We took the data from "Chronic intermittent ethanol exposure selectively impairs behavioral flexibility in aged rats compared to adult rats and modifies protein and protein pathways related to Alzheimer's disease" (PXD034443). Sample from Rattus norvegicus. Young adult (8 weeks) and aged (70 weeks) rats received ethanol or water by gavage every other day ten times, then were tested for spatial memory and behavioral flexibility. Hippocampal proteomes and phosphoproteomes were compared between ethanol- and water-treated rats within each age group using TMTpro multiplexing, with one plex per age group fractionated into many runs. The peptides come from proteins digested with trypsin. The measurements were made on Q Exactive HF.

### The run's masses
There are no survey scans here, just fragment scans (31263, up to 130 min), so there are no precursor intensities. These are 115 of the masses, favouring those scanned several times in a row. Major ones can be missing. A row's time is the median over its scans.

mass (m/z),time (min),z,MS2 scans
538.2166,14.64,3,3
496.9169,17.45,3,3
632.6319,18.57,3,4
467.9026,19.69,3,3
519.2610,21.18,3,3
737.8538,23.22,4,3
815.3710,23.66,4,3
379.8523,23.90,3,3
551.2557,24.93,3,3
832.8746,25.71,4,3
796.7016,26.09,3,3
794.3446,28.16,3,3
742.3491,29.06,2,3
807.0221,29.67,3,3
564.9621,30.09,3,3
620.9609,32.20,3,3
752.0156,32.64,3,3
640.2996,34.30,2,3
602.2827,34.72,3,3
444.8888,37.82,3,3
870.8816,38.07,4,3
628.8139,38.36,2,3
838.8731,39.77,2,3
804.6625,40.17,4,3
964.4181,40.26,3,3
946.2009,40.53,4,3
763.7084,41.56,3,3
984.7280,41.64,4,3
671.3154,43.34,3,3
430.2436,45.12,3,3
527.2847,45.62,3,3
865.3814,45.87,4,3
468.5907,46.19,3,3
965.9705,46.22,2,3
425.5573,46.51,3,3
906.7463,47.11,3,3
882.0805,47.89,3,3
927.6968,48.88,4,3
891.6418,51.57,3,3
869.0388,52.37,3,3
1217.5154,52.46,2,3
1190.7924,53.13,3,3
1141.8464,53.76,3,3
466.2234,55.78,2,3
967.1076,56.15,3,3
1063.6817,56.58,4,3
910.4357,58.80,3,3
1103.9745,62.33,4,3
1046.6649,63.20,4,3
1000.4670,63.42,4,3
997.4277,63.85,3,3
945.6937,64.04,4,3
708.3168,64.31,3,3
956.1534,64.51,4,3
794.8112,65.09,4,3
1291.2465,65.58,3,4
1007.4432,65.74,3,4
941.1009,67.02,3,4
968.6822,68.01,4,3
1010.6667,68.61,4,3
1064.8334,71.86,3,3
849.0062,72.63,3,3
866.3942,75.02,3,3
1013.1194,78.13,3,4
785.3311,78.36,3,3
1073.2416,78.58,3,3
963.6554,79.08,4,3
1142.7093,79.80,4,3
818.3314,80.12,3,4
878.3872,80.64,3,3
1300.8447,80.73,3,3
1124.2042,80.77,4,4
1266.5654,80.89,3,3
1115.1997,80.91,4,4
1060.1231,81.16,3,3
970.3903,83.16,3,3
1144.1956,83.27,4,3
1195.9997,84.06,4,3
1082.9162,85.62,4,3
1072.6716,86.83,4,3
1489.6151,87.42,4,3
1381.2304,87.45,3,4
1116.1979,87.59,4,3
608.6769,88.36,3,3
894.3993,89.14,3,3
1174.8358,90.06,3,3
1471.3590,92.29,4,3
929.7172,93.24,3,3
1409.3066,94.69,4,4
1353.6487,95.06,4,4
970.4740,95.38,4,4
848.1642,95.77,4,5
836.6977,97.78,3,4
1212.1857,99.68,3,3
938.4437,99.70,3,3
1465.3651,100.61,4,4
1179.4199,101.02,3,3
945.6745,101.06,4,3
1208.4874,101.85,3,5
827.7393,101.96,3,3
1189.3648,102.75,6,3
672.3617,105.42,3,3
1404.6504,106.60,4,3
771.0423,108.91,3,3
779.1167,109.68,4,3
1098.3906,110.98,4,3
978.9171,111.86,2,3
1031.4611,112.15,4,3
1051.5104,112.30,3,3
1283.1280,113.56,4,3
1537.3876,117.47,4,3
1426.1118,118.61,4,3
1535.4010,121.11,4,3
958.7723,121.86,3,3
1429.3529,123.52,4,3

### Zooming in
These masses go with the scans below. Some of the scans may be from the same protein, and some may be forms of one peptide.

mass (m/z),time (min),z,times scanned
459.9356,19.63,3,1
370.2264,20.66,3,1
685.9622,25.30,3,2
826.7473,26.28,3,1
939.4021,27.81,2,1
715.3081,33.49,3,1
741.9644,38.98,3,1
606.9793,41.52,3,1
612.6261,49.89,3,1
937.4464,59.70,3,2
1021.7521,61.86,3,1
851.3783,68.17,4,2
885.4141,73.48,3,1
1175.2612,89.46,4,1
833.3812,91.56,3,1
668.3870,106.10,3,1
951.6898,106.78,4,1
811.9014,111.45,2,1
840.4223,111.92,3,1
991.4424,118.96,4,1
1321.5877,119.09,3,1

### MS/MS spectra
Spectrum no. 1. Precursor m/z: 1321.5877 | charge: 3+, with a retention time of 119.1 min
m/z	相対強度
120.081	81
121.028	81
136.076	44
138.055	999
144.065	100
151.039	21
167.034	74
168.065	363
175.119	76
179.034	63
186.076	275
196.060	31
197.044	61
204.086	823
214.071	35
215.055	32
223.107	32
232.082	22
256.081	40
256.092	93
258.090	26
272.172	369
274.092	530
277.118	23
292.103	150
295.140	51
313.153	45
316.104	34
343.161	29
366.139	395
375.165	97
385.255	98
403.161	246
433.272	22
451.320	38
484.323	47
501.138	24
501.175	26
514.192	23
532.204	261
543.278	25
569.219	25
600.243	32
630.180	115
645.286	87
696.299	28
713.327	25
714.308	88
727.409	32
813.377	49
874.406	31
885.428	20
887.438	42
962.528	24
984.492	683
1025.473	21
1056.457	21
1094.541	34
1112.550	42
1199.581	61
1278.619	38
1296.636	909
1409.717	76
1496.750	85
Putative peptide: [Acetyl]-S[Phospho]GSFELSVQDLNDLLSDGSGC[Carbamidomethyl]YSLPSQPC[Carbamidomethyl]NEVIPR, 60% / [Acetyl]-SGS[Phospho]FELSVQDLNDLLSDGSGC[Carbamidomethyl]YSLPSQPC[Carbamidomethyl]NEVIPR, 25%
Too few site-determining ions to place the modification firmly.
Protein: Dual specificity protein phosphatase (Dusp3, A0ABK0LDS2)
Interpreted peaks, assuming the first: imm F at 120.08; imm Y at 136.08; y1 at 175.12; b3-H3PO4 at 256.09; internal PC[Carbamidomethyl] at 258.09; y2 at 272.17; internal FE at 277.12; internal PSQ-H2O at 295.14; internal PSQ at 313.15; internal VQD at 343.16; y3 at 385.26; b4-H3PO4 at 403.16; y4 at 484.32; b4 at 501.14; internal PC[Carbamidomethyl]NE at 501.18; b5-H3PO4 at 532.20; internal PC[Carbamidomethyl]NEV at 600.24; b5 at 630.18; b6-H3PO4 at 645.29; internal PC[Carbamidomethyl]NEVI at 713.33; y6 at 727.41; y7 at 887.44; y8 at 984.49; y9-H2O at 1094.54; y9 at 1112.55; y10 at 1199.58; y11-H2O at 1278.62; y11 at 1296.64; y12 at 1409.72; y13 at 1496.75

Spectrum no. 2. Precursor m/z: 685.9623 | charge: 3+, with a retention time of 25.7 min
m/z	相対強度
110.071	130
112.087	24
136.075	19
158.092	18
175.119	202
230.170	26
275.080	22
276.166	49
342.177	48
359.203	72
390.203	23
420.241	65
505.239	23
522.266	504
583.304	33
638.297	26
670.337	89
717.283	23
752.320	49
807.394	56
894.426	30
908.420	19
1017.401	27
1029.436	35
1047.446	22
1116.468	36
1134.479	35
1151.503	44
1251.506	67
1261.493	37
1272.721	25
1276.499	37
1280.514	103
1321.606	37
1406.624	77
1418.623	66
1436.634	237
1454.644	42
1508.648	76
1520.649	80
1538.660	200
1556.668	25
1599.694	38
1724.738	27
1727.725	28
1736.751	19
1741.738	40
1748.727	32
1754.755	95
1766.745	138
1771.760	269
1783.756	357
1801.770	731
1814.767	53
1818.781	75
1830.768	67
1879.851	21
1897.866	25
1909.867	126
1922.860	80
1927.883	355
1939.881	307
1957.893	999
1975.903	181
Putative peptide: [TMTpro]-DYSHSS[Phospho]SRDDYPSR, 50% / [TMTpro]-DYSHSSS[Phospho]RDDYPSR, 45%
Too few site-determining ions to place the modification firmly.
Protein: RNA-binding motif protein, X chromosome retrogene-like (Rbmxrtl, P84586) (or a close relative)
Interpreted peaks, assuming the first: imm H at 110.07; imm R-NH3 at 112.09; imm Y at 136.08; y1-NH3 at 158.09; y1 at 175.12; y3-NH3 at 342.18; y3 at 359.20; b1 at 420.24; y4-NH3 at 505.24; y4 at 522.27; b2 at 583.30; b3 at 670.34; y6 at 752.32; b4 at 807.39; b5 at 894.43; y7 at 908.42; y10-H3PO4 at 1151.50; b9-H3PO4 at 1321.61; b10-H3PO4 at 1436.63; y13-H3PO4 at 1538.66; b11-H3PO4 at 1599.69

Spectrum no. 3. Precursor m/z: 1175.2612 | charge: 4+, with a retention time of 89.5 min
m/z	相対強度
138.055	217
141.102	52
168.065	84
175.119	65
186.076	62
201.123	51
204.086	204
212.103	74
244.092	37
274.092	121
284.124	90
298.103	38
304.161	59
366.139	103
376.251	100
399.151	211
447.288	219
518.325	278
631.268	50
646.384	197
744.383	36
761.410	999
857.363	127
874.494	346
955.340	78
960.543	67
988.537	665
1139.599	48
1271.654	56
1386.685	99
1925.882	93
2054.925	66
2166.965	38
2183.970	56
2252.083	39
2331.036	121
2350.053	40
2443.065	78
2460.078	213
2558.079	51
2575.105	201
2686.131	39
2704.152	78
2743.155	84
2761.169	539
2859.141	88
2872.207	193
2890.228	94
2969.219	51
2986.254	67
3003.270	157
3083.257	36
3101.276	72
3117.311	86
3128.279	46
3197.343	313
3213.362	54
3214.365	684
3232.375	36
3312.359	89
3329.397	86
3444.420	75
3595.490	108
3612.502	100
Putative peptide: [TMTpro]-AAAQDINPADDPNNQGEDEFEEAEQVREENLPEES[Phospho]EER, 99%
Protein: Golgi integral membrane protein 4 (Golim4, Q5BJK8)
Interpreted peaks: y1 at 175.12; internal NP at 212.10; internal QD at 244.09; internal PAD at 284.12; y2 at 304.16; b1 at 376.25; internal PADD at 399.15; b2 at 447.29; b3 at 518.33; y5-H3PO4 at 631.27; b4 at 646.38; b5-NH3 at 744.38; b5 at 761.41; y7-H3PO4 at 857.36; b6 at 874.49; y7 at 955.34; a7 at 960.54; b7 at 988.54; b9-NH3 at 1139.60; b10 at 1271.65; b11 at 1386.69; y16-H3PO4 at 1925.88; y17-H3PO4 at 2054.93; y18-H3PO4 at 2183.97; y19-H3PO4 at 2331.04; y20-H3PO4 at 2460.08; y21-H3PO4 at 2575.11; y22-H3PO4 at 2704.15; y23-H3PO4 at 2761.17; y23 at 2859.14; b25-NH3 at 2986.25; y25-H2O at 3083.26; y26-H3PO4 at 3117.31; y27-H3PO4 at 3214.37; y27 at 3312.36; y28-H3PO4 at 3329.40; y29-H3PO4 at 3444.42; y31-H3PO4 at 3612.50

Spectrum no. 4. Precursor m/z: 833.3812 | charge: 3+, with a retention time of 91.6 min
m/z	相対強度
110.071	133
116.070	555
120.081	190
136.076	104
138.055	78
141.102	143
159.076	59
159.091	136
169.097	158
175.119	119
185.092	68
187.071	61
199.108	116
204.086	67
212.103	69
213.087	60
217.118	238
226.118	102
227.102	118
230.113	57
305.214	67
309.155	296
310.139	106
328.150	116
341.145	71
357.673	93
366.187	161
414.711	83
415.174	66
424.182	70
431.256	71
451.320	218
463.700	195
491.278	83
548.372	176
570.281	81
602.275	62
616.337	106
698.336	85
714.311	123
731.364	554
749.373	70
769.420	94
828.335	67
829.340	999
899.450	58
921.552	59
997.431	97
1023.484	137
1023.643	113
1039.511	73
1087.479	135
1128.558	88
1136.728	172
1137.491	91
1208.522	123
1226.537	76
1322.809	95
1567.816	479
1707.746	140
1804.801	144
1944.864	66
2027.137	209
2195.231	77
Putative peptide: [TMTpro]-GS[Phospho]GQDPAGTAPETLEQTEGATP, 90%
Protein: Phosphodiesterase (Pde7b, A0A8I6AIQ8)
Interpreted peaks: y1 at 116.07; y2-H2O at 199.11; internal AGT-H2O at 212.10; y2 at 217.12; internal PAG at 226.12; internal AGT at 230.11; intact tag at 305.21; internal PET-H2O at 310.14; internal PET at 328.15; internal QDP at 341.15; b2-H3PO4 at 431.26; b4-H3PO4 at 616.34; internal PETLEQ at 698.34; b4 at 714.31; b5-H3PO4 at 731.36; b5 at 829.34; b7-H3PO4 at 899.45; b7 at 997.43; b10-H3PO4 at 1128.56; b9-H2O at 1137.49; b10-H2O at 1208.52; b10 at 1226.54

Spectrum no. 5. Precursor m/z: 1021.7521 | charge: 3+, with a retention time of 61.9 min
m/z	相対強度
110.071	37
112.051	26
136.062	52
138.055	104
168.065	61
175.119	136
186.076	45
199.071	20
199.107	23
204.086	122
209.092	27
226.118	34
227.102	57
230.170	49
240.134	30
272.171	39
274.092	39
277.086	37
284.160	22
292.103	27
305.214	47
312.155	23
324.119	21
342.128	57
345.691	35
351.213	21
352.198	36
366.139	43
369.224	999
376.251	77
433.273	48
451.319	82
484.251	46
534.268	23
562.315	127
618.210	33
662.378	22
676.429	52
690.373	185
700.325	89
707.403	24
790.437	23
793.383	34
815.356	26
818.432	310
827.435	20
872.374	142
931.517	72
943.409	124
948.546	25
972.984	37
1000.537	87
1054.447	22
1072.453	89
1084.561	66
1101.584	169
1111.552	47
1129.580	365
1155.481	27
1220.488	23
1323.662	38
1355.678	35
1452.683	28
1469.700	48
Putative peptide: [TMTpro]-AGEQQLS[Phospho]EPEDM[Oxidation]EM[Oxidation]EAGDTDDPPR, 99%
Protein: Ubiquitin carboxyl-terminal hydrolase 7 (Usp7, Q4VSI4)
Interpreted peaks: y1 at 175.12; internal EP-CO at 199.11; internal EP-H2O at 209.09; internal EP at 227.10; y2 at 272.17; internal M[Oxidation]E at 277.09; intact tag at 305.21; internal PED-H2O at 324.12; internal PED at 342.13; y3-H2O at 351.21; y3-NH3 at 352.20; y3 at 369.22; b1 at 376.25; b2 at 433.27; y4 at 484.25; b3 at 562.32; internal PEDM[Oxidation]E at 618.21; a4 at 662.38; b4 at 690.37; y6 at 700.33; a5 at 790.44; y7 at 815.36; b5 at 818.43; y8 at 872.37; b6 at 931.52; y9 at 943.41; b7-H3PO4 at 1000.54; y10-H2O at 1054.45; y10 at 1072.45; b8-H3PO4 at 1129.58; b10-H3PO4 at 1355.68

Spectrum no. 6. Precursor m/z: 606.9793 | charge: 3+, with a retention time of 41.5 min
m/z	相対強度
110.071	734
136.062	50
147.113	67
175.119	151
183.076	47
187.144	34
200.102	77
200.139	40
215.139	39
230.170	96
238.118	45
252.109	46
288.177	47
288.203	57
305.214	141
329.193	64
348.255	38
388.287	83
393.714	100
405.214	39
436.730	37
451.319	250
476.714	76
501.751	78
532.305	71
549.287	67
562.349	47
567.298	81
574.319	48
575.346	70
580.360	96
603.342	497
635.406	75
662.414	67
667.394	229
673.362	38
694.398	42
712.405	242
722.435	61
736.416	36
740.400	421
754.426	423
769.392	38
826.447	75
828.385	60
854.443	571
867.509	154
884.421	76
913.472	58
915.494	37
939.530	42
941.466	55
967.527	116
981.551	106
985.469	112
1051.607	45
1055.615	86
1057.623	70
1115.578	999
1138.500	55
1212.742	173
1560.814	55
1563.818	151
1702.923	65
Putative peptide: [TMTpro]-SAS[Phospho]AHNLSSEK[TMTpro], 65% / [TMTpro]-S[Phospho]ASAHNLSSEK[TMTpro], 30%
Too few site-determining ions to place the modification firmly.
Protein: Metabotropic glycine receptor (Gpr158, D4A6L0)
Interpreted peaks, assuming the first: imm H at 110.07; internal HN at 252.11; intact tag at 305.21; y1 at 451.32; b6²⁺ at 476.71; b3-H3PO4 at 532.31; y2-H2O at 562.35; precursor-H3PO4³⁺ at 574.32; y2 at 580.36; b4-H3PO4 at 603.34; y3 at 667.39; y4-H2O at 736.42; b5-H3PO4 at 740.40; y4 at 754.43; b6-H3PO4 at 854.44; y5 at 867.51; b7-H3PO4 at 967.53; y6 at 981.55

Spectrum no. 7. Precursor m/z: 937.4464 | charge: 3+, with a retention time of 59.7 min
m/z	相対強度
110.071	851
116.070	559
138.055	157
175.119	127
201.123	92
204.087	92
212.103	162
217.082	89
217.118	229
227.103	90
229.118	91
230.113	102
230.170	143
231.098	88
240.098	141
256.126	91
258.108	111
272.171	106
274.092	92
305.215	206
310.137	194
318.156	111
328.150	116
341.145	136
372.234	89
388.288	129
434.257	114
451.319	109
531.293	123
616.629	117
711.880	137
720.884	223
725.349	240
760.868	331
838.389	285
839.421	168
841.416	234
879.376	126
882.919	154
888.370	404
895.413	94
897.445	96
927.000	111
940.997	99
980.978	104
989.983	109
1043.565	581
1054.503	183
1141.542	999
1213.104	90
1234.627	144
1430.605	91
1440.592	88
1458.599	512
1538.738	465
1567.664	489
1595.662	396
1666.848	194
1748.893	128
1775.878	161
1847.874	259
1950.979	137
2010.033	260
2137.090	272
Compared with scan 4, this peptide measures about 312.20 Da heavier. Recurring here: that scan's y1 and y2. Shifted by that mass: scan 4's b5 to 1141.54 (b7 here), b10 to 1538.74 (b12 here).
Putative peptide: [TMTpro]-RRGS[Phospho]GQDPAGTAPETLEQTEGATP, 90%
Protein: Phosphodiesterase (Pde7b, A0A8I6AIQ8)
Interpreted peaks: y1 at 116.07; internal AGT-H2O at 212.10; y2 at 217.12; internal AGT at 230.11; internal EGA-H2O at 240.10; internal EGA at 258.11; intact tag at 305.22; internal PET-H2O at 310.14; internal PET at 328.15; internal QDP at 341.15; b4-H3PO4²⁺ at 372.23; b12-H3PO4²⁺ at 720.88; b11-H2O²⁺ at 725.35; b12-H2O²⁺ at 760.87; b14²⁺ at 882.92; b16-H3PO4²⁺ at 941.00; b16-H2O²⁺ at 980.98; b16²⁺ at 989.98; b7-H3PO4 at 1043.57; b17²⁺ at 1054.50; b7 at 1141.54; b21-H3PO4²⁺ at 1213.10; b12 at 1538.74; b14-H3PO4 at 1666.85; b15-H2O at 1847.87; b17-H3PO4 at 2010.03

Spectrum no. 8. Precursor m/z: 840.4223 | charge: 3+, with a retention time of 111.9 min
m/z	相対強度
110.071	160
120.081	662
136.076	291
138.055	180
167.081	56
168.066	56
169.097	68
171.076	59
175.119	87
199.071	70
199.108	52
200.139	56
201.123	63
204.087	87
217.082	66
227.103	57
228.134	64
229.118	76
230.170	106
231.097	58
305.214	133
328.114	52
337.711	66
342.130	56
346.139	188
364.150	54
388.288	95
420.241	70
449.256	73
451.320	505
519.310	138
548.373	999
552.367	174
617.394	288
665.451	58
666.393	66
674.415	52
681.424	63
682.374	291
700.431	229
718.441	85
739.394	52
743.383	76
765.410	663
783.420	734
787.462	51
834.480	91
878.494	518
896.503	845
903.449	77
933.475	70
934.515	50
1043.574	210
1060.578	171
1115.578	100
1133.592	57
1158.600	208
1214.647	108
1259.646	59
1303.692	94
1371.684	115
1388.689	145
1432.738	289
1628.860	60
Putative peptide: [TMTpro]-DVYTIFDTEVESTS[Phospho]PK[TMTpro], 95%
Protein: Exocyst complex component (Exoc6b, A0ABK0M2U2)
Interpreted peaks: imm F at 120.08; imm Y at 136.08; internal DT-H2O at 199.07; internal EV-CO at 201.12; internal DT at 217.08; internal EV at 229.12; internal TE at 231.10; intact tag at 305.21; internal FDT-H2O at 346.14; internal FDT at 364.15; b1 at 420.24; y1 at 451.32; b2 at 519.31; y2 at 548.37; y3-H3PO4 at 617.39; b3 at 682.37; y4-H3PO4 at 718.44; b4-H2O at 765.41; b4 at 783.42; b5-H2O at 878.49; b5 at 896.50; y5 at 903.45; y6-H3PO4 at 934.52; b6 at 1043.57; b7 at 1158.60; b8 at 1259.65; b9 at 1388.69

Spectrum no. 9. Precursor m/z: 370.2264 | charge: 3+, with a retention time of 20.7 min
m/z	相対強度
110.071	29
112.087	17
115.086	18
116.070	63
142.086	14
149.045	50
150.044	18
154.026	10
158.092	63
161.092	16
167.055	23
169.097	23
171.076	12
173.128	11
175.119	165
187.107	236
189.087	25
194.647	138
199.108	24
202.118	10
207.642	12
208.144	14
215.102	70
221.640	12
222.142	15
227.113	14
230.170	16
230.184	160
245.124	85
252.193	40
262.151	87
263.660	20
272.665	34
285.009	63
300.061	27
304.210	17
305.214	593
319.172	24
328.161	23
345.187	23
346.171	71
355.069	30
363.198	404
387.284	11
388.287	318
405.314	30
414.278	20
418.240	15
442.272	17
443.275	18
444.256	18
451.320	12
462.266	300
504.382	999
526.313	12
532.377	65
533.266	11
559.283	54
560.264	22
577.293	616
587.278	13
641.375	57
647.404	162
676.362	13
Putative peptide: K[TMTpro]VDVTSR, 95%
Protein: Endophilin-A1 (Sh3gl2, O35179)
Interpreted peaks: imm R-NH3 at 112.09; y1-NH3 at 158.09; internal TS-CO at 161.09; internal TS-H2O at 171.08; y1 at 175.12; internal VD-CO at 187.11; internal TS at 189.09; internal VD at 215.10; y2-NH3 at 245.12; y2 at 262.15; intact tag at 305.21; y3-H2O at 345.19; y3-NH3 at 346.17; y3 at 363.20; a1 at 405.31; y4-H2O at 444.26; y4 at 462.27; a2 at 504.38; b2 at 532.38; y5-H2O at 559.28; y5-NH3 at 560.26; y5 at 577.29; b3 at 647.40; y6 at 676.36

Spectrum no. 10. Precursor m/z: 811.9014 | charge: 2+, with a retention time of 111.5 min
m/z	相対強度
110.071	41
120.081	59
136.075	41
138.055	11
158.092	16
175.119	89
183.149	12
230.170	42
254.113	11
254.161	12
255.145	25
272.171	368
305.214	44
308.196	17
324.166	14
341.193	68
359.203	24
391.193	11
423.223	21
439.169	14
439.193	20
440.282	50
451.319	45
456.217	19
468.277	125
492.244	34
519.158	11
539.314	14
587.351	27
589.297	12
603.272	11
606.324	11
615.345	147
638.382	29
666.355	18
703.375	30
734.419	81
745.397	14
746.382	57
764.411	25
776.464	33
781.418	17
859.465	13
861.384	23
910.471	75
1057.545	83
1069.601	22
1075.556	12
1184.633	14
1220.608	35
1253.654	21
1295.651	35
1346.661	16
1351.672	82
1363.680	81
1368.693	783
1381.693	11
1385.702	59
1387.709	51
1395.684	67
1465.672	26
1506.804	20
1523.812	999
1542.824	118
Putative peptide: [TMTpro]-YFFPPLDS[Phospho]PR, 99%
Protein: Nucleoporin SEH1 (Seh1l, A0A8I6GIZ4)
Interpreted peaks: imm F at 120.08; imm Y at 136.08; y1-NH3 at 158.09; y1 at 175.12; y2-H2O at 254.16; y2-NH3 at 255.15; y2 at 272.17; intact tag at 305.21; internal PPL at 308.20; y3-H3PO4 at 341.19; internal PPLD at 423.22; y3 at 439.17; a1 at 440.28; y4-H3PO4 at 456.22; b1 at 468.28; a2 at 587.35; b2 at 615.35; y6-H3PO4 at 666.36; a3 at 734.42; b4 at 859.47; y7 at 861.38; y8-H3PO4 at 910.47; y9-H3PO4 at 1057.55; b6 at 1069.60; b7 at 1184.63; b8-H3PO4 at 1253.65

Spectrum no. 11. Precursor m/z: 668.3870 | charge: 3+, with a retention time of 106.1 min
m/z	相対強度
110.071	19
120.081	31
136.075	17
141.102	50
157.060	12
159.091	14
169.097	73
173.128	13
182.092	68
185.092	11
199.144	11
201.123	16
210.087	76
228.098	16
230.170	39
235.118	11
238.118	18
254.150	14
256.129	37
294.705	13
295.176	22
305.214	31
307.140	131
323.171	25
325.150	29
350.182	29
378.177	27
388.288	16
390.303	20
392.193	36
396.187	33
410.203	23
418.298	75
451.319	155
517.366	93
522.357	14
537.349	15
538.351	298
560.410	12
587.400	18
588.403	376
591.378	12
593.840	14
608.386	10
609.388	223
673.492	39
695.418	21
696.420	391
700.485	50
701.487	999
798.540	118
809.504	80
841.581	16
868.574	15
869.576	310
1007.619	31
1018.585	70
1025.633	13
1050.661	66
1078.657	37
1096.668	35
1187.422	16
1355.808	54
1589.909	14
Putative peptide: [TMTpro]-IVALPASS[Phospho]ALSASK[TMTpro], 55% / [TMTpro]-IVALPAS[Phospho]SALSASK[TMTpro], 40%
Too few site-determining ions to place the modification firmly.
Protein: Metabotropic glycine receptor (Gpr158, D4A6L0)
Interpreted peaks, assuming the first: internal PA-CO at 141.10; internal PA at 169.10; internal LS-CO at 173.13; internal LS at 201.12; internal PAS-H2O at 238.12; internal PAS at 256.13; intact tag at 305.21; a1 at 390.30; b1 at 418.30; y1 at 451.32; b2 at 517.37; y2 at 538.35; a3 at 560.41; b3 at 588.40; y3-H2O at 591.38; y3 at 609.39; a4 at 673.49; y4 at 696.42; b4 at 701.49; b5 at 798.54; y5 at 809.50; a6 at 841.58; b6 at 869.58; b8-H3PO4 at 1025.63; b9-H3PO4 at 1096.67

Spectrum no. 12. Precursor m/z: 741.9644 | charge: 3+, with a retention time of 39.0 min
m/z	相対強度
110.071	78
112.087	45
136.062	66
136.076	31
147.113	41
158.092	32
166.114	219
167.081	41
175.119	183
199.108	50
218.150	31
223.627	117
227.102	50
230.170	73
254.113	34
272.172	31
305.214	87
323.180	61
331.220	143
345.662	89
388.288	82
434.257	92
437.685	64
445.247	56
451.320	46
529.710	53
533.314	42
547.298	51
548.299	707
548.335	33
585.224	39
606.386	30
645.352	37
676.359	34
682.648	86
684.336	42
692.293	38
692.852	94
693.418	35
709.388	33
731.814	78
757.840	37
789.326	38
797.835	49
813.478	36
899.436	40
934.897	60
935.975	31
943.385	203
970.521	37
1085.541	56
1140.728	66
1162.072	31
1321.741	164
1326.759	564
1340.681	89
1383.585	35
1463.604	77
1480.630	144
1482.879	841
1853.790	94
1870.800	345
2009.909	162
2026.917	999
Putative peptide: [TMTpro]-ENPPVEDS[Phospho]S[Phospho]DEDDRR, 99%
Protein: dolichyl-diphosphooligosaccharide--protein glycotransferase (Stt3b, A0ABK0L9F4)
Interpreted peaks: imm R-NH3 at 112.09; y1-NH3 at 158.09; y2²⁺ at 166.11; y1 at 175.12; y3²⁺ at 223.63; intact tag at 305.21; y2 at 331.22; y5²⁺ at 345.66; b1 at 434.26; y7-H3PO4²⁺ at 437.69; b2 at 548.30; b3 at 645.35; b6 at 970.52; b7 at 1085.54

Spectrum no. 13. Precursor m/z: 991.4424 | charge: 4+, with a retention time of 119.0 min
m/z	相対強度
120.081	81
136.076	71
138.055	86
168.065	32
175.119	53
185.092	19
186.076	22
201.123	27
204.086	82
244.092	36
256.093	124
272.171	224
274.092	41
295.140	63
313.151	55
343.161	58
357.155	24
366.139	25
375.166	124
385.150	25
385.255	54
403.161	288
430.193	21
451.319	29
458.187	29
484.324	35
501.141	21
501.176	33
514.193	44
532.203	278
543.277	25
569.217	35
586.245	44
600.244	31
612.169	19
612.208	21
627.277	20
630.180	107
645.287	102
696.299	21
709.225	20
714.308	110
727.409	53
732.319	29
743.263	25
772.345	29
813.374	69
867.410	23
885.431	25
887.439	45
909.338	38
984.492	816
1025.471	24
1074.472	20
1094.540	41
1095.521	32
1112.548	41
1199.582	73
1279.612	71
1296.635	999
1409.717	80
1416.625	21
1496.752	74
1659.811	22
Putative peptide: [Acetyl]-SGS[Phospho]FELSVQDLNDLLSDGSGC[Carbamidomethyl]YSLPSQPC[Carbamidomethyl]NEVIPR, 60% / [Acetyl]-S[Phospho]GSFELSVQDLNDLLSDGSGC[Carbamidomethyl]YSLPSQPC[Carbamidomethyl]NEVIPR, 35%
Too few site-determining ions to place the modification firmly.
Protein: Dual specificity protein phosphatase (Dusp3, A0ABK0LDS2)
Interpreted peaks, assuming the first: imm F at 120.08; imm Y at 136.08; y1 at 175.12; internal PS at 185.09; internal LS at 201.12; internal QD at 244.09; b3-H3PO4 at 256.09; y2 at 272.17; internal PSQ-H2O at 295.14; internal PSQ at 313.15; internal VQD at 343.16; y3 at 385.26; b4-H3PO4 at 403.16; internal SVQD at 430.19; internal DLND at 458.19; y4 at 484.32; b4 at 501.14; internal PC[Carbamidomethyl]NE at 501.18; b5-H3PO4 at 532.20; internal PC[Carbamidomethyl]NEV at 600.24; b5-H2O at 612.17; b5 at 630.18; b6-H3PO4 at 645.29; y6 at 727.41; b7-H3PO4 at 732.32; b6 at 743.26; y7 at 887.44; y8 at 984.49; b10-H3PO4 at 1074.47; y9-H2O at 1094.54; y9-NH3 at 1095.52; y9 at 1112.55; y10 at 1199.58; y11-NH3 at 1279.61; y11 at 1296.64; y12 at 1409.72; b13-H3PO4 at 1416.63; y13 at 1496.75; y14 at 1659.81

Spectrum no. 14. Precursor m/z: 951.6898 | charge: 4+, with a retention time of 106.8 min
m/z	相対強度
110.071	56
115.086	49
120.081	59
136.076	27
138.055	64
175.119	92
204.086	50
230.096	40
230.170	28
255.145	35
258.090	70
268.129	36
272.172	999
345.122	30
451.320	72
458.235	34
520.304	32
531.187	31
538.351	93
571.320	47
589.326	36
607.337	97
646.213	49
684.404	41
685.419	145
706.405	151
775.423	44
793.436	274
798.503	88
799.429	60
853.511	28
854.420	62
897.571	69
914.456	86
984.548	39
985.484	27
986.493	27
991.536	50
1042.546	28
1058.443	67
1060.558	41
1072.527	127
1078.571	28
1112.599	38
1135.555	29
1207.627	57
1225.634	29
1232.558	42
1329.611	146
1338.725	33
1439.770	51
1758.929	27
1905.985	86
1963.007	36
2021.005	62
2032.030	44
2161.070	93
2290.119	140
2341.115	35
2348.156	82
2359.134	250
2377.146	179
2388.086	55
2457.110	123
Putative peptide: [TMTpro]-SQSVSPTSFLTISHEGS[Phospho]EESPC[Carbamidomethyl]SADDLLADPR, 80% / [TMTpro]-SQSVSPTSFLTISHEGSEES[Phospho]PC[Carbamidomethyl]SADDLLADPR, 15% / [TMTpro]-SQSVSPTSFLTIS[Phospho]HEGSEESPC[Carbamidomethyl]SADDLLADPR, 5%
Too few site-determining ions to place the modification firmly.
Protein: Family with sequence similarity 117, member B (Fam117b, F1M8D5)
Interpreted peaks, assuming the first: imm H at 110.07; imm F at 120.08; y1 at 175.12; internal PC[Carbamidomethyl]-CO at 230.10; y2-NH3 at 255.15; internal PC[Carbamidomethyl] at 258.09; y2 at 272.17; internal SPC[Carbamidomethyl] at 345.12; y4 at 458.24; b2 at 520.30; internal PC[Carbamidomethyl]SAD at 531.19; y5 at 571.32; b3-H2O at 589.33; b3 at 607.34; internal PC[Carbamidomethyl]SADD at 646.21; y6 at 684.40; b4 at 706.41; b5-H2O at 775.42; b5 at 793.44; y7 at 799.43; y8 at 914.46; b7 at 991.54; b8-H2O at 1060.56; y10 at 1072.53; b8 at 1078.57; b9-H2O at 1207.63; b9 at 1225.63; y11 at 1232.56; y12 at 1329.61; b10 at 1338.73; b11 at 1439.77; b14-H2O at 1758.93; b15 at 1905.99; b16 at 1963.01; b17-H3PO4 at 2032.03; b18-H3PO4 at 2161.07; b19-H3PO4 at 2290.12; b20-H3PO4 at 2377.15; b19 at 2388.09; b20-H2O at 2457.11

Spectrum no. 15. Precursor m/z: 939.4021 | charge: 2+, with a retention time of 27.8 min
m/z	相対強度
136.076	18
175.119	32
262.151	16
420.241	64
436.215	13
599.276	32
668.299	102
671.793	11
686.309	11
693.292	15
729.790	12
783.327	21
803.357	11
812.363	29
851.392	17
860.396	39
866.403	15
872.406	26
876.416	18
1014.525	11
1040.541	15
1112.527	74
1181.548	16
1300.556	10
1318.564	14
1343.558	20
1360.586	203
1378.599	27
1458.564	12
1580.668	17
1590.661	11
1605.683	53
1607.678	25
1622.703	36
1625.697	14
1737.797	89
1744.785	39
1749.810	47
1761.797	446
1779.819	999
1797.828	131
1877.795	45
Putative peptide: [TMTpro]-DGYGGSRDS[Phospho]YSSSR, 98%
Protein: RNA-binding motif protein, X chromosome retrogene-like (Rbmxrtl, P84586) (or a close relative)
Interpreted peaks: imm Y at 136.08; y1 at 175.12; y2 at 262.15; b1 at 420.24; y4 at 436.22; y5 at 599.28; y6-H3PO4 at 668.30; y13²⁺ at 729.79; y7-H3PO4 at 783.33; b13-H3PO4²⁺ at 803.36; b8 at 1112.53; b9-H3PO4 at 1181.55; y13-H3PO4 at 1360.59; y13 at 1458.56; precursor at 1877.80

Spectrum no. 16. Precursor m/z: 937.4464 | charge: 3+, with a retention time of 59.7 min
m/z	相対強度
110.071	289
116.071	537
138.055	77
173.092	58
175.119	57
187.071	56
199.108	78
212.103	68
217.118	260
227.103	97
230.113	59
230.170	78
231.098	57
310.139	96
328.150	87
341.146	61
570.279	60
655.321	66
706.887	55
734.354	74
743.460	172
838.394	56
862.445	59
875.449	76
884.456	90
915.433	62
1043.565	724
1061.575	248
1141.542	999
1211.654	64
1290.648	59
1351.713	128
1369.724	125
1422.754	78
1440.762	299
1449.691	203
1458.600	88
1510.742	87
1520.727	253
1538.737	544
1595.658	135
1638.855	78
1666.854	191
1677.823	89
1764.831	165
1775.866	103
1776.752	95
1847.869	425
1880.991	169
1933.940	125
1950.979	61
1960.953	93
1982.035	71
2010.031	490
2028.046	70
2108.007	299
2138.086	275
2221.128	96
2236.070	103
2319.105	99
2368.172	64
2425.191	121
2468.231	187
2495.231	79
Same precursor as scan 7 and at about the same time. Recurring here: scan 7's b7, b12, y1 and y2.
Putative peptide: [TMTpro]-RRGS[Phospho]GQDPAGTAPETLEQTEGATP, 99%
Protein: Phosphodiesterase (Pde7b, A0A8I6AIQ8)
Interpreted peaks: y1 at 116.07; internal TA at 173.09; internal EG at 187.07; y2-H2O at 199.11; internal QT-H2O at 212.10; y2 at 217.12; internal PE at 227.10; internal QT at 230.11; internal ET at 231.10; internal PET-H2O at 310.14; internal PET at 328.15; internal QDP at 341.15; internal PETLE at 570.28; b9²⁺ at 655.32; b11²⁺ at 734.35; b4-H3PO4 at 743.46; b15-H3PO4²⁺ at 884.46; b7-H3PO4 at 1043.57; b7 at 1141.54; b9-H3PO4 at 1211.65; b11-H3PO4 at 1369.72; b12-H3PO4 at 1440.76; b11-H2O at 1449.69; a12 at 1510.74; b12-H2O at 1520.73; b12 at 1538.74; b14-H3PO4 at 1666.85; b14 at 1764.83; b15-H2O at 1847.87; b16-H3PO4 at 1880.99; b16-H2O at 1960.95; b17-H3PO4 at 2010.03; b17 at 2108.01; b18-H3PO4 at 2138.09; b18 at 2236.07; b19-H2O at 2319.11; b20-H3PO4 at 2368.17; b21-H3PO4 at 2425.19

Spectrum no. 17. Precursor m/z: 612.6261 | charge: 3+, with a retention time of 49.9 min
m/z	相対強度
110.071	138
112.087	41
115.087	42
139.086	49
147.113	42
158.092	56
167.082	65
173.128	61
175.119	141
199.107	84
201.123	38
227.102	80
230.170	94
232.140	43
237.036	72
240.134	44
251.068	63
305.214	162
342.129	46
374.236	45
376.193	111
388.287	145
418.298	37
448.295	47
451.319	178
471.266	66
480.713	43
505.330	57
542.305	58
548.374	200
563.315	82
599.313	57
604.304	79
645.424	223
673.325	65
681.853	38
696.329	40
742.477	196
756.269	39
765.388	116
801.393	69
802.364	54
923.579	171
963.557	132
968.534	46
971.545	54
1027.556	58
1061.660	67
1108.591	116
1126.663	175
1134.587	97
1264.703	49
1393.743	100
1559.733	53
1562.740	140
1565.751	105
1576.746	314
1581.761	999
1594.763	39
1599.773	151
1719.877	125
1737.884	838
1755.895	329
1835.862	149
Putative peptide: [TMTpro]-LSMGSRES[Phospho]VEGSGR, 85%
Protein: Sterile alpha motif domain-containing protein 14 (Samd14, Q5BJU3)
Interpreted peaks: imm R-NH3 at 112.09; y1-NH3 at 158.09; y1 at 175.12; y2 at 232.14; intact tag at 305.21; y4 at 376.19; b1 at 418.30; b2 at 505.33; y6 at 604.30; y7-H3PO4 at 673.33; b10-H3PO4²⁺ at 681.85; y8-H3PO4 at 802.36; b8-H3PO4 at 1134.59; precursor at 1835.86

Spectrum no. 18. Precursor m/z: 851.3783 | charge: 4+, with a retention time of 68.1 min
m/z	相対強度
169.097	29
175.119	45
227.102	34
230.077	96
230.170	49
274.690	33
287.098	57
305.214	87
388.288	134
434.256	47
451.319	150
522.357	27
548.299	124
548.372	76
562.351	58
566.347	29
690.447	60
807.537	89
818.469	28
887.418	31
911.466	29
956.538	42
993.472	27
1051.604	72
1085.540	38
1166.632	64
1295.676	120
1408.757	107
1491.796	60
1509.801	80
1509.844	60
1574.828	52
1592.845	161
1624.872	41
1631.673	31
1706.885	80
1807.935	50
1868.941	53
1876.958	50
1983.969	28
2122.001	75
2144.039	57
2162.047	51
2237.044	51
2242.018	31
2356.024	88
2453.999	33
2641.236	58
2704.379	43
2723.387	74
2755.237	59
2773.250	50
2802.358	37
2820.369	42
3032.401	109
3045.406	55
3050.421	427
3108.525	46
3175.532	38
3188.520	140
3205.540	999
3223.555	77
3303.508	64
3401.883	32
Relative to scan 12, the neutral mass is about 1178.61 Da heavier. The peaks in common include scan 12's b1, b2 and b7. Moved by the same mass: that scan's y2 to 1509.84 (y10 here).
Putative peptide: [TMTpro]-ENPPVEDS[Phospho]S[Phospho]DEDDRRSPGNLYDK[TMTpro], 85%
Protein: dolichyl-diphosphooligosaccharide--protein glycotransferase (Stt3b, A0ABK0L9F4)
Interpreted peaks: intact tag at 305.21; b1 at 434.26; y1 at 451.32; b2 at 548.30; y2 at 566.35; y5 at 956.54; b7 at 1085.54; y10 at 1509.84; y11 at 1624.87; y13 at 1868.94; y14 at 1983.97

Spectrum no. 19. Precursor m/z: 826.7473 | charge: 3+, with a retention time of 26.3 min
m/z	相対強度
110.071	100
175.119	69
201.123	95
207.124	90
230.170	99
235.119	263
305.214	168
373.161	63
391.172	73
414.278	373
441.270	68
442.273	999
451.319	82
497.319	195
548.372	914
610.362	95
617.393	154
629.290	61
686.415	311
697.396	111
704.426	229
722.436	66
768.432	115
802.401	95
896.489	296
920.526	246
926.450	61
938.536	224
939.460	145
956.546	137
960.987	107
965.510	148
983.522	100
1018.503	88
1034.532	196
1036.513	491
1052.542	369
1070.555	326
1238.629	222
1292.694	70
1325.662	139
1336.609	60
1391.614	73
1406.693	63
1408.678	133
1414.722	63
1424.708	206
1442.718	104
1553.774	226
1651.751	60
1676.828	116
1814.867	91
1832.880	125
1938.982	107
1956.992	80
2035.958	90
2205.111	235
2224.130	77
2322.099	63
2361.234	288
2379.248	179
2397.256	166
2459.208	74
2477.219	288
Putative peptide: [TMTpro]-HPASAQSSPSSTPHSS[Phospho]PK[TMTpro], 98%
Protein: Putative monooxygenase p33MONOX (P33monox, Q5U2R6)
Interpreted peaks: imm H at 110.07; internal PH-CO at 207.12; internal PH at 235.12; intact tag at 305.21; a1 at 414.28; b1 at 442.27; y1 at 451.32; y2 at 548.37; b3 at 610.36; y3-H3PO4 at 617.39; b4 at 697.40; y4-H3PO4 at 704.43; b5 at 768.43; y4 at 802.40; b6 at 896.49; y6-H3PO4 at 938.54; y5 at 939.46; b7-H2O at 965.51; b7 at 983.52; y6-H2O at 1018.50; y6 at 1036.51; b8-H2O at 1052.54; b8 at 1070.56; y10 at 1408.68; a12 at 1414.72; b12-H2O at 1424.71; b12 at 1442.72; b14 at 1676.83; b16-H3PO4 at 1832.88; y17-H3PO4 at 1938.98

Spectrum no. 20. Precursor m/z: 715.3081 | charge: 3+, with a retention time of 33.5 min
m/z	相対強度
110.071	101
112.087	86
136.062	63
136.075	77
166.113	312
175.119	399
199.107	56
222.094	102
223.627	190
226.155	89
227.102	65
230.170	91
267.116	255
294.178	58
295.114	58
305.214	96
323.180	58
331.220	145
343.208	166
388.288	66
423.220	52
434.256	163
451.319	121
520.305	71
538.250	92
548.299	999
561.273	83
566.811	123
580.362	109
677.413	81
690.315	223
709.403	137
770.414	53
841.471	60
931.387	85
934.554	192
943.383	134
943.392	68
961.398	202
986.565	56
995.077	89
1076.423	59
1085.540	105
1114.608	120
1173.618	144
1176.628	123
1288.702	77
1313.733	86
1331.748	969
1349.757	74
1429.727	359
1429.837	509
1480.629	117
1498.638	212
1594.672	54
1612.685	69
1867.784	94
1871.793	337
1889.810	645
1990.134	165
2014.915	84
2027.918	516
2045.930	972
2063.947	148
Against scan 12, the neutral mass is about 79.97 Da lighter. Recurring here: that scan's b1, b2, b7, y1, y2, y2²⁺ and y3²⁺.
Putative peptide: [TMTpro]-ENPPVEDSS[Phospho]DEDDRR, 55% / [TMTpro]-ENPPVEDS[Phospho]SDEDDRR, 40%
Too few site-determining ions to place the modification firmly.
Protein: dolichyl-diphosphooligosaccharide--protein glycotransferase (Stt3b, A0ABK0L9F4)
Interpreted peaks, assuming the first: imm R-NH3 at 112.09; y2²⁺ at 166.11; y1 at 175.12; y3²⁺ at 223.63; internal PPV at 294.18; intact tag at 305.21; y2 at 331.22; internal PPVE at 423.22; b1 at 434.26; a2 at 520.31; internal PPVED at 538.25; b2 at 548.30; y4 at 561.27; y5 at 690.32; b5 at 841.47; y8-H3PO4 at 961.40; y9-H3PO4 at 1076.42; b7 at 1085.54; y13-H3PO4 at 1498.64; y14-H3PO4 at 1612.69

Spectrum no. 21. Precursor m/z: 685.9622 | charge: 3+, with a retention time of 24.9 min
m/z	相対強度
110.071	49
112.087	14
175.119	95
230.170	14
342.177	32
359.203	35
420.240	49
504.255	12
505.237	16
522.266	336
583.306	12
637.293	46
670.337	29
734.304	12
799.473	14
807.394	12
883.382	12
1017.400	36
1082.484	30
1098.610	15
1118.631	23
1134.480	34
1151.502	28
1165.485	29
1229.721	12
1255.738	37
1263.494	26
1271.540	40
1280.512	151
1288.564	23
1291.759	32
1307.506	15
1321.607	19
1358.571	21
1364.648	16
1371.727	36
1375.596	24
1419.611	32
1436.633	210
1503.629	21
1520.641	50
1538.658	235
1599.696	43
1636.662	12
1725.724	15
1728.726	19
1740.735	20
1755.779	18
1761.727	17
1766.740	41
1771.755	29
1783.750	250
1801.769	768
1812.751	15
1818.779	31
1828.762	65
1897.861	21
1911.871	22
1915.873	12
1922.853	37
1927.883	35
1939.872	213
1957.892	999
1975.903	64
Putative peptide: [TMTpro]-DYSHS[Phospho]SSRDDYPSR, 90% / [TMTpro]-DYSHSSS[Phospho]RDDYPSR, 5%
Too few site-determining ions to place the modification firmly.
Protein: RNA-binding motif protein, X chromosome retrogene-like (Rbmxrtl, P84586) (or a close relative)
Interpreted peaks, assuming the first: imm H at 110.07; imm R-NH3 at 112.09; y1 at 175.12; y3-NH3 at 342.18; y3 at 359.20; b1 at 420.24; y4-H2O at 504.26; y4-NH3 at 505.24; y4 at 522.27; b2 at 583.31; y5 at 637.29; b3 at 670.34; y6-H2O at 734.30; b4 at 807.39; y9 at 1082.48; y10-H3PO4 at 1151.50; y11-H3PO4 at 1288.56; b9-H3PO4 at 1321.61; y12-H3PO4 at 1375.60; b10-H3PO4 at 1436.63; y13-H3PO4 at 1538.66; b11-H3PO4 at 1599.70

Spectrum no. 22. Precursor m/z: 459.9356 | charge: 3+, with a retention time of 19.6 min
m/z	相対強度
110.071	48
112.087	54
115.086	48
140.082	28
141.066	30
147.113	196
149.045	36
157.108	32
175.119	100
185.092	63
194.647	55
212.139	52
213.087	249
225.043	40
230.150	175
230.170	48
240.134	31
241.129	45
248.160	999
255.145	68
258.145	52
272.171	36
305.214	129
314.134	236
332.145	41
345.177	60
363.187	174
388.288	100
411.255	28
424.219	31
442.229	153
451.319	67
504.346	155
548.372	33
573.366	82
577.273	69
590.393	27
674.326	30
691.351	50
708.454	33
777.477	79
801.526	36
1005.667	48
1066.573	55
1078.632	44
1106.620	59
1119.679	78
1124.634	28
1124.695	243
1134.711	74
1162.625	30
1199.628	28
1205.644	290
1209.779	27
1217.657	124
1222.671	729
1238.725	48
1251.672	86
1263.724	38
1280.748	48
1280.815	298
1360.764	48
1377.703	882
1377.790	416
Putative peptide: REYQPK[TMTpro]PR, 65%
Protein: Endophilin-A1 (Sh3gl2, O35179), if the peptide is right
Interpreted peaks: imm R-NH3 at 112.09; y1-H2O at 157.11; y1 at 175.12; y2-NH3 at 255.15; y2 at 272.17; intact tag at 305.21; b4 at 577.27; b5 at 674.33; y4 at 801.53; a6 at 1078.63; b6 at 1106.62; precursor at 1377.79

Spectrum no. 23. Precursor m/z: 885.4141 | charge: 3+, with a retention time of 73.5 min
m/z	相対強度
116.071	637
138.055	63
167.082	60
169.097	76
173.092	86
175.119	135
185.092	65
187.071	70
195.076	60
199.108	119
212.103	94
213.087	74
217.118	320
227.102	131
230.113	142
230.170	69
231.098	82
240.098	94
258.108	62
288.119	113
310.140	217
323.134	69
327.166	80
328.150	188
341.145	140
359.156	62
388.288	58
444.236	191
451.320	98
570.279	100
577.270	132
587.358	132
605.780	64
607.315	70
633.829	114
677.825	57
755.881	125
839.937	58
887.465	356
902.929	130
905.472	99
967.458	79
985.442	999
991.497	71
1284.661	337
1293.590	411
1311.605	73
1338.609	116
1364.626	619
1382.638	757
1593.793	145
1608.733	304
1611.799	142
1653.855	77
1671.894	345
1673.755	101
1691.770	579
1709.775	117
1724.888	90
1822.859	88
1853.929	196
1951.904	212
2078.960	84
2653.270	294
Against scan 7, this peptide measures about 156.10 Da lighter. Recurring here: that scan's y1 and y2. Shifted by that mass: that scan's b7 to 985.44 (b6 here), b12 to 1382.64 (b11 here).
Putative peptide: [TMTpro]-RGS[Phospho]GQDPAGTAPETLEQTEGATP, 99%
Protein: Phosphodiesterase (Pde7b, A0A8I6AIQ8)
Interpreted peaks: y1 at 116.07; internal PA at 169.10; internal TA at 173.09; internal DP-CO at 185.09; internal EG at 187.07; y2-H2O at 199.11; internal QT-H2O at 212.10; internal DP at 213.09; y2 at 217.12; internal PE at 227.10; internal QT at 230.11; internal ET at 231.10; internal EQ-H2O at 240.10; internal EQ at 258.11; internal TEG at 288.12; internal PET-H2O at 310.14; y4-H2O at 327.17; internal PET at 328.15; internal QDP at 341.15; internal EQT at 359.16; b6-H3PO4²⁺ at 444.24; internal PETLE at 570.28; b8²⁺ at 577.27; b3-H3PO4 at 587.36; b9²⁺ at 605.78; b10-H3PO4²⁺ at 607.32; b13-H3PO4²⁺ at 755.88; b6-H3PO4 at 887.47; b15-H2O²⁺ at 902.93; b16-H2O²⁺ at 967.46; b6 at 985.44; b17-H3PO4²⁺ at 991.50; b11-H3PO4 at 1284.66; b10-H2O at 1293.59; b10 at 1311.61; b11-H2O at 1364.63; b11 at 1382.64; b13 at 1608.73; b14-H3PO4 at 1611.80; b14-H2O at 1691.77; b14 at 1709.78; b15-H3PO4 at 1724.89; b15 at 1822.86; b16-H3PO4 at 1853.93; b16 at 1951.90

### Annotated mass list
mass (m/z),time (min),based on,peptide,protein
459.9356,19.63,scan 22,REYQPK[TMTpro]PR (uncertain),"Sh3gl2, if the peptide is right"
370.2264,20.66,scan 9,K[TMTpro]VDVTSR,Sh3gl2
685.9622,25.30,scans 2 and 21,[TMTpro]-DYSHS[Phospho]SSRDDYPSR (site uncertain),Rbmxrtl (or a close relative)
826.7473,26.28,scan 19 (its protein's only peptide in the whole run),[TMTpro]-HPASAQSSPSSTPHSS[Phospho]PK[TMTpro],P33monox (rests on one peptide)
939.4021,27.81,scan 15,[TMTpro]-DGYGGSRDS[Phospho]YSSSR,Rbmxrtl (or a close relative)
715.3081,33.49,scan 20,[TMTpro]-ENPPVEDSS[Phospho]DEDDRR (site uncertain),Stt3b
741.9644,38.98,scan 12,[TMTpro]-ENPPVEDS[Phospho]S[Phospho]DEDDRR,Stt3b
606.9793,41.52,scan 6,[TMTpro]-SAS[Phospho]AHNLSSEK[TMTpro] (site uncertain),Gpr158
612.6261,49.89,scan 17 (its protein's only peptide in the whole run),[TMTpro]-LSMGSRES[Phospho]VEGSGR,Samd14 (rests on one peptide)
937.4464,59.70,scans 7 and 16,[TMTpro]-RRGS[Phospho]GQDPAGTAPETLEQTEGATP,Pde7b
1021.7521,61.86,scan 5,[TMTpro]-AGEQQLS[Phospho]EPEDM[Oxidation]EM[Oxidation]EAGDTDDPPR,Usp7
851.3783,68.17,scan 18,[TMTpro]-ENPPVEDS[Phospho]S[Phospho]DEDDRRSPGNLYDK[TMTpro],Stt3b
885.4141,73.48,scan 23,[TMTpro]-RGS[Phospho]GQDPAGTAPETLEQTEGATP,Pde7b
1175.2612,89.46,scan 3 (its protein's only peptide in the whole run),[TMTpro]-AAAQDINPADDPNNQGEDEFEEAEQVREENLPEES[Phospho]EER,Golim4 (rests on one peptide)
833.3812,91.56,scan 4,[TMTpro]-GS[Phospho]GQDPAGTAPETLEQTEGATP,Pde7b
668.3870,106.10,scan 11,[TMTpro]-IVALPASS[Phospho]ALSASK[TMTpro] (site uncertain),Gpr158
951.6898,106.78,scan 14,[TMTpro]-SQSVSPTSFLTISHEGS[Phospho]EESPC[Carbamidomethyl]SADDLLADPR (site uncertain),Fam117b
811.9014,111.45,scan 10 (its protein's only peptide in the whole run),[TMTpro]-YFFPPLDS[Phospho]PR,Seh1l (rests on one peptide)
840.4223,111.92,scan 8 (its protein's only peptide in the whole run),[TMTpro]-DVYTIFDTEVESTS[Phospho]PK[TMTpro],Exoc6b (rests on one peptide)
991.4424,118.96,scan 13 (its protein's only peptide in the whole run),[Acetyl]-SGS[Phospho]FELSVQDLNDLLSDGSGC[Carbamidomethyl]YSLPSQPC[Carbamidomethyl]NEVIPR (site uncertain),Dusp3 (rests on one peptide)
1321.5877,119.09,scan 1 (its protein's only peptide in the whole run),[Acetyl]-S[Phospho]GSFELSVQDLNDLLSDGSGC[Carbamidomethyl]YSLPSQPC[Carbamidomethyl]NEVIPR (site uncertain),Dusp3 (rests on one peptide)

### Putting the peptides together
- Scans 2, 15 and 21: 2 peptides of RNA-binding motif protein, X chromosome retrogene-like (Rbmxrtl, P84586). These scans cover residues 242-255 and 315-328 of its 388 residues. Each could also come from a close relative.
- Scans 4, 7, 16 and 23: 3 peptides of Phosphodiesterase (Pde7b, A0A8I6AIQ8). These scans cover residues 475-498 of its 498 residues.
- Scans 6 and 11: 2 peptides of Metabotropic glycine receptor (Gpr158, D4A6L0). These scans cover residues 879-889 and 1183-1196 of its 1202 residues.
- Scans 12, 18 and 20: 2 peptides of dolichyl-diphosphooligosaccharide--protein glycotransferase (Stt3b, A0ABK0L9F4). These scans cover residues 489-511 of its 859 residues.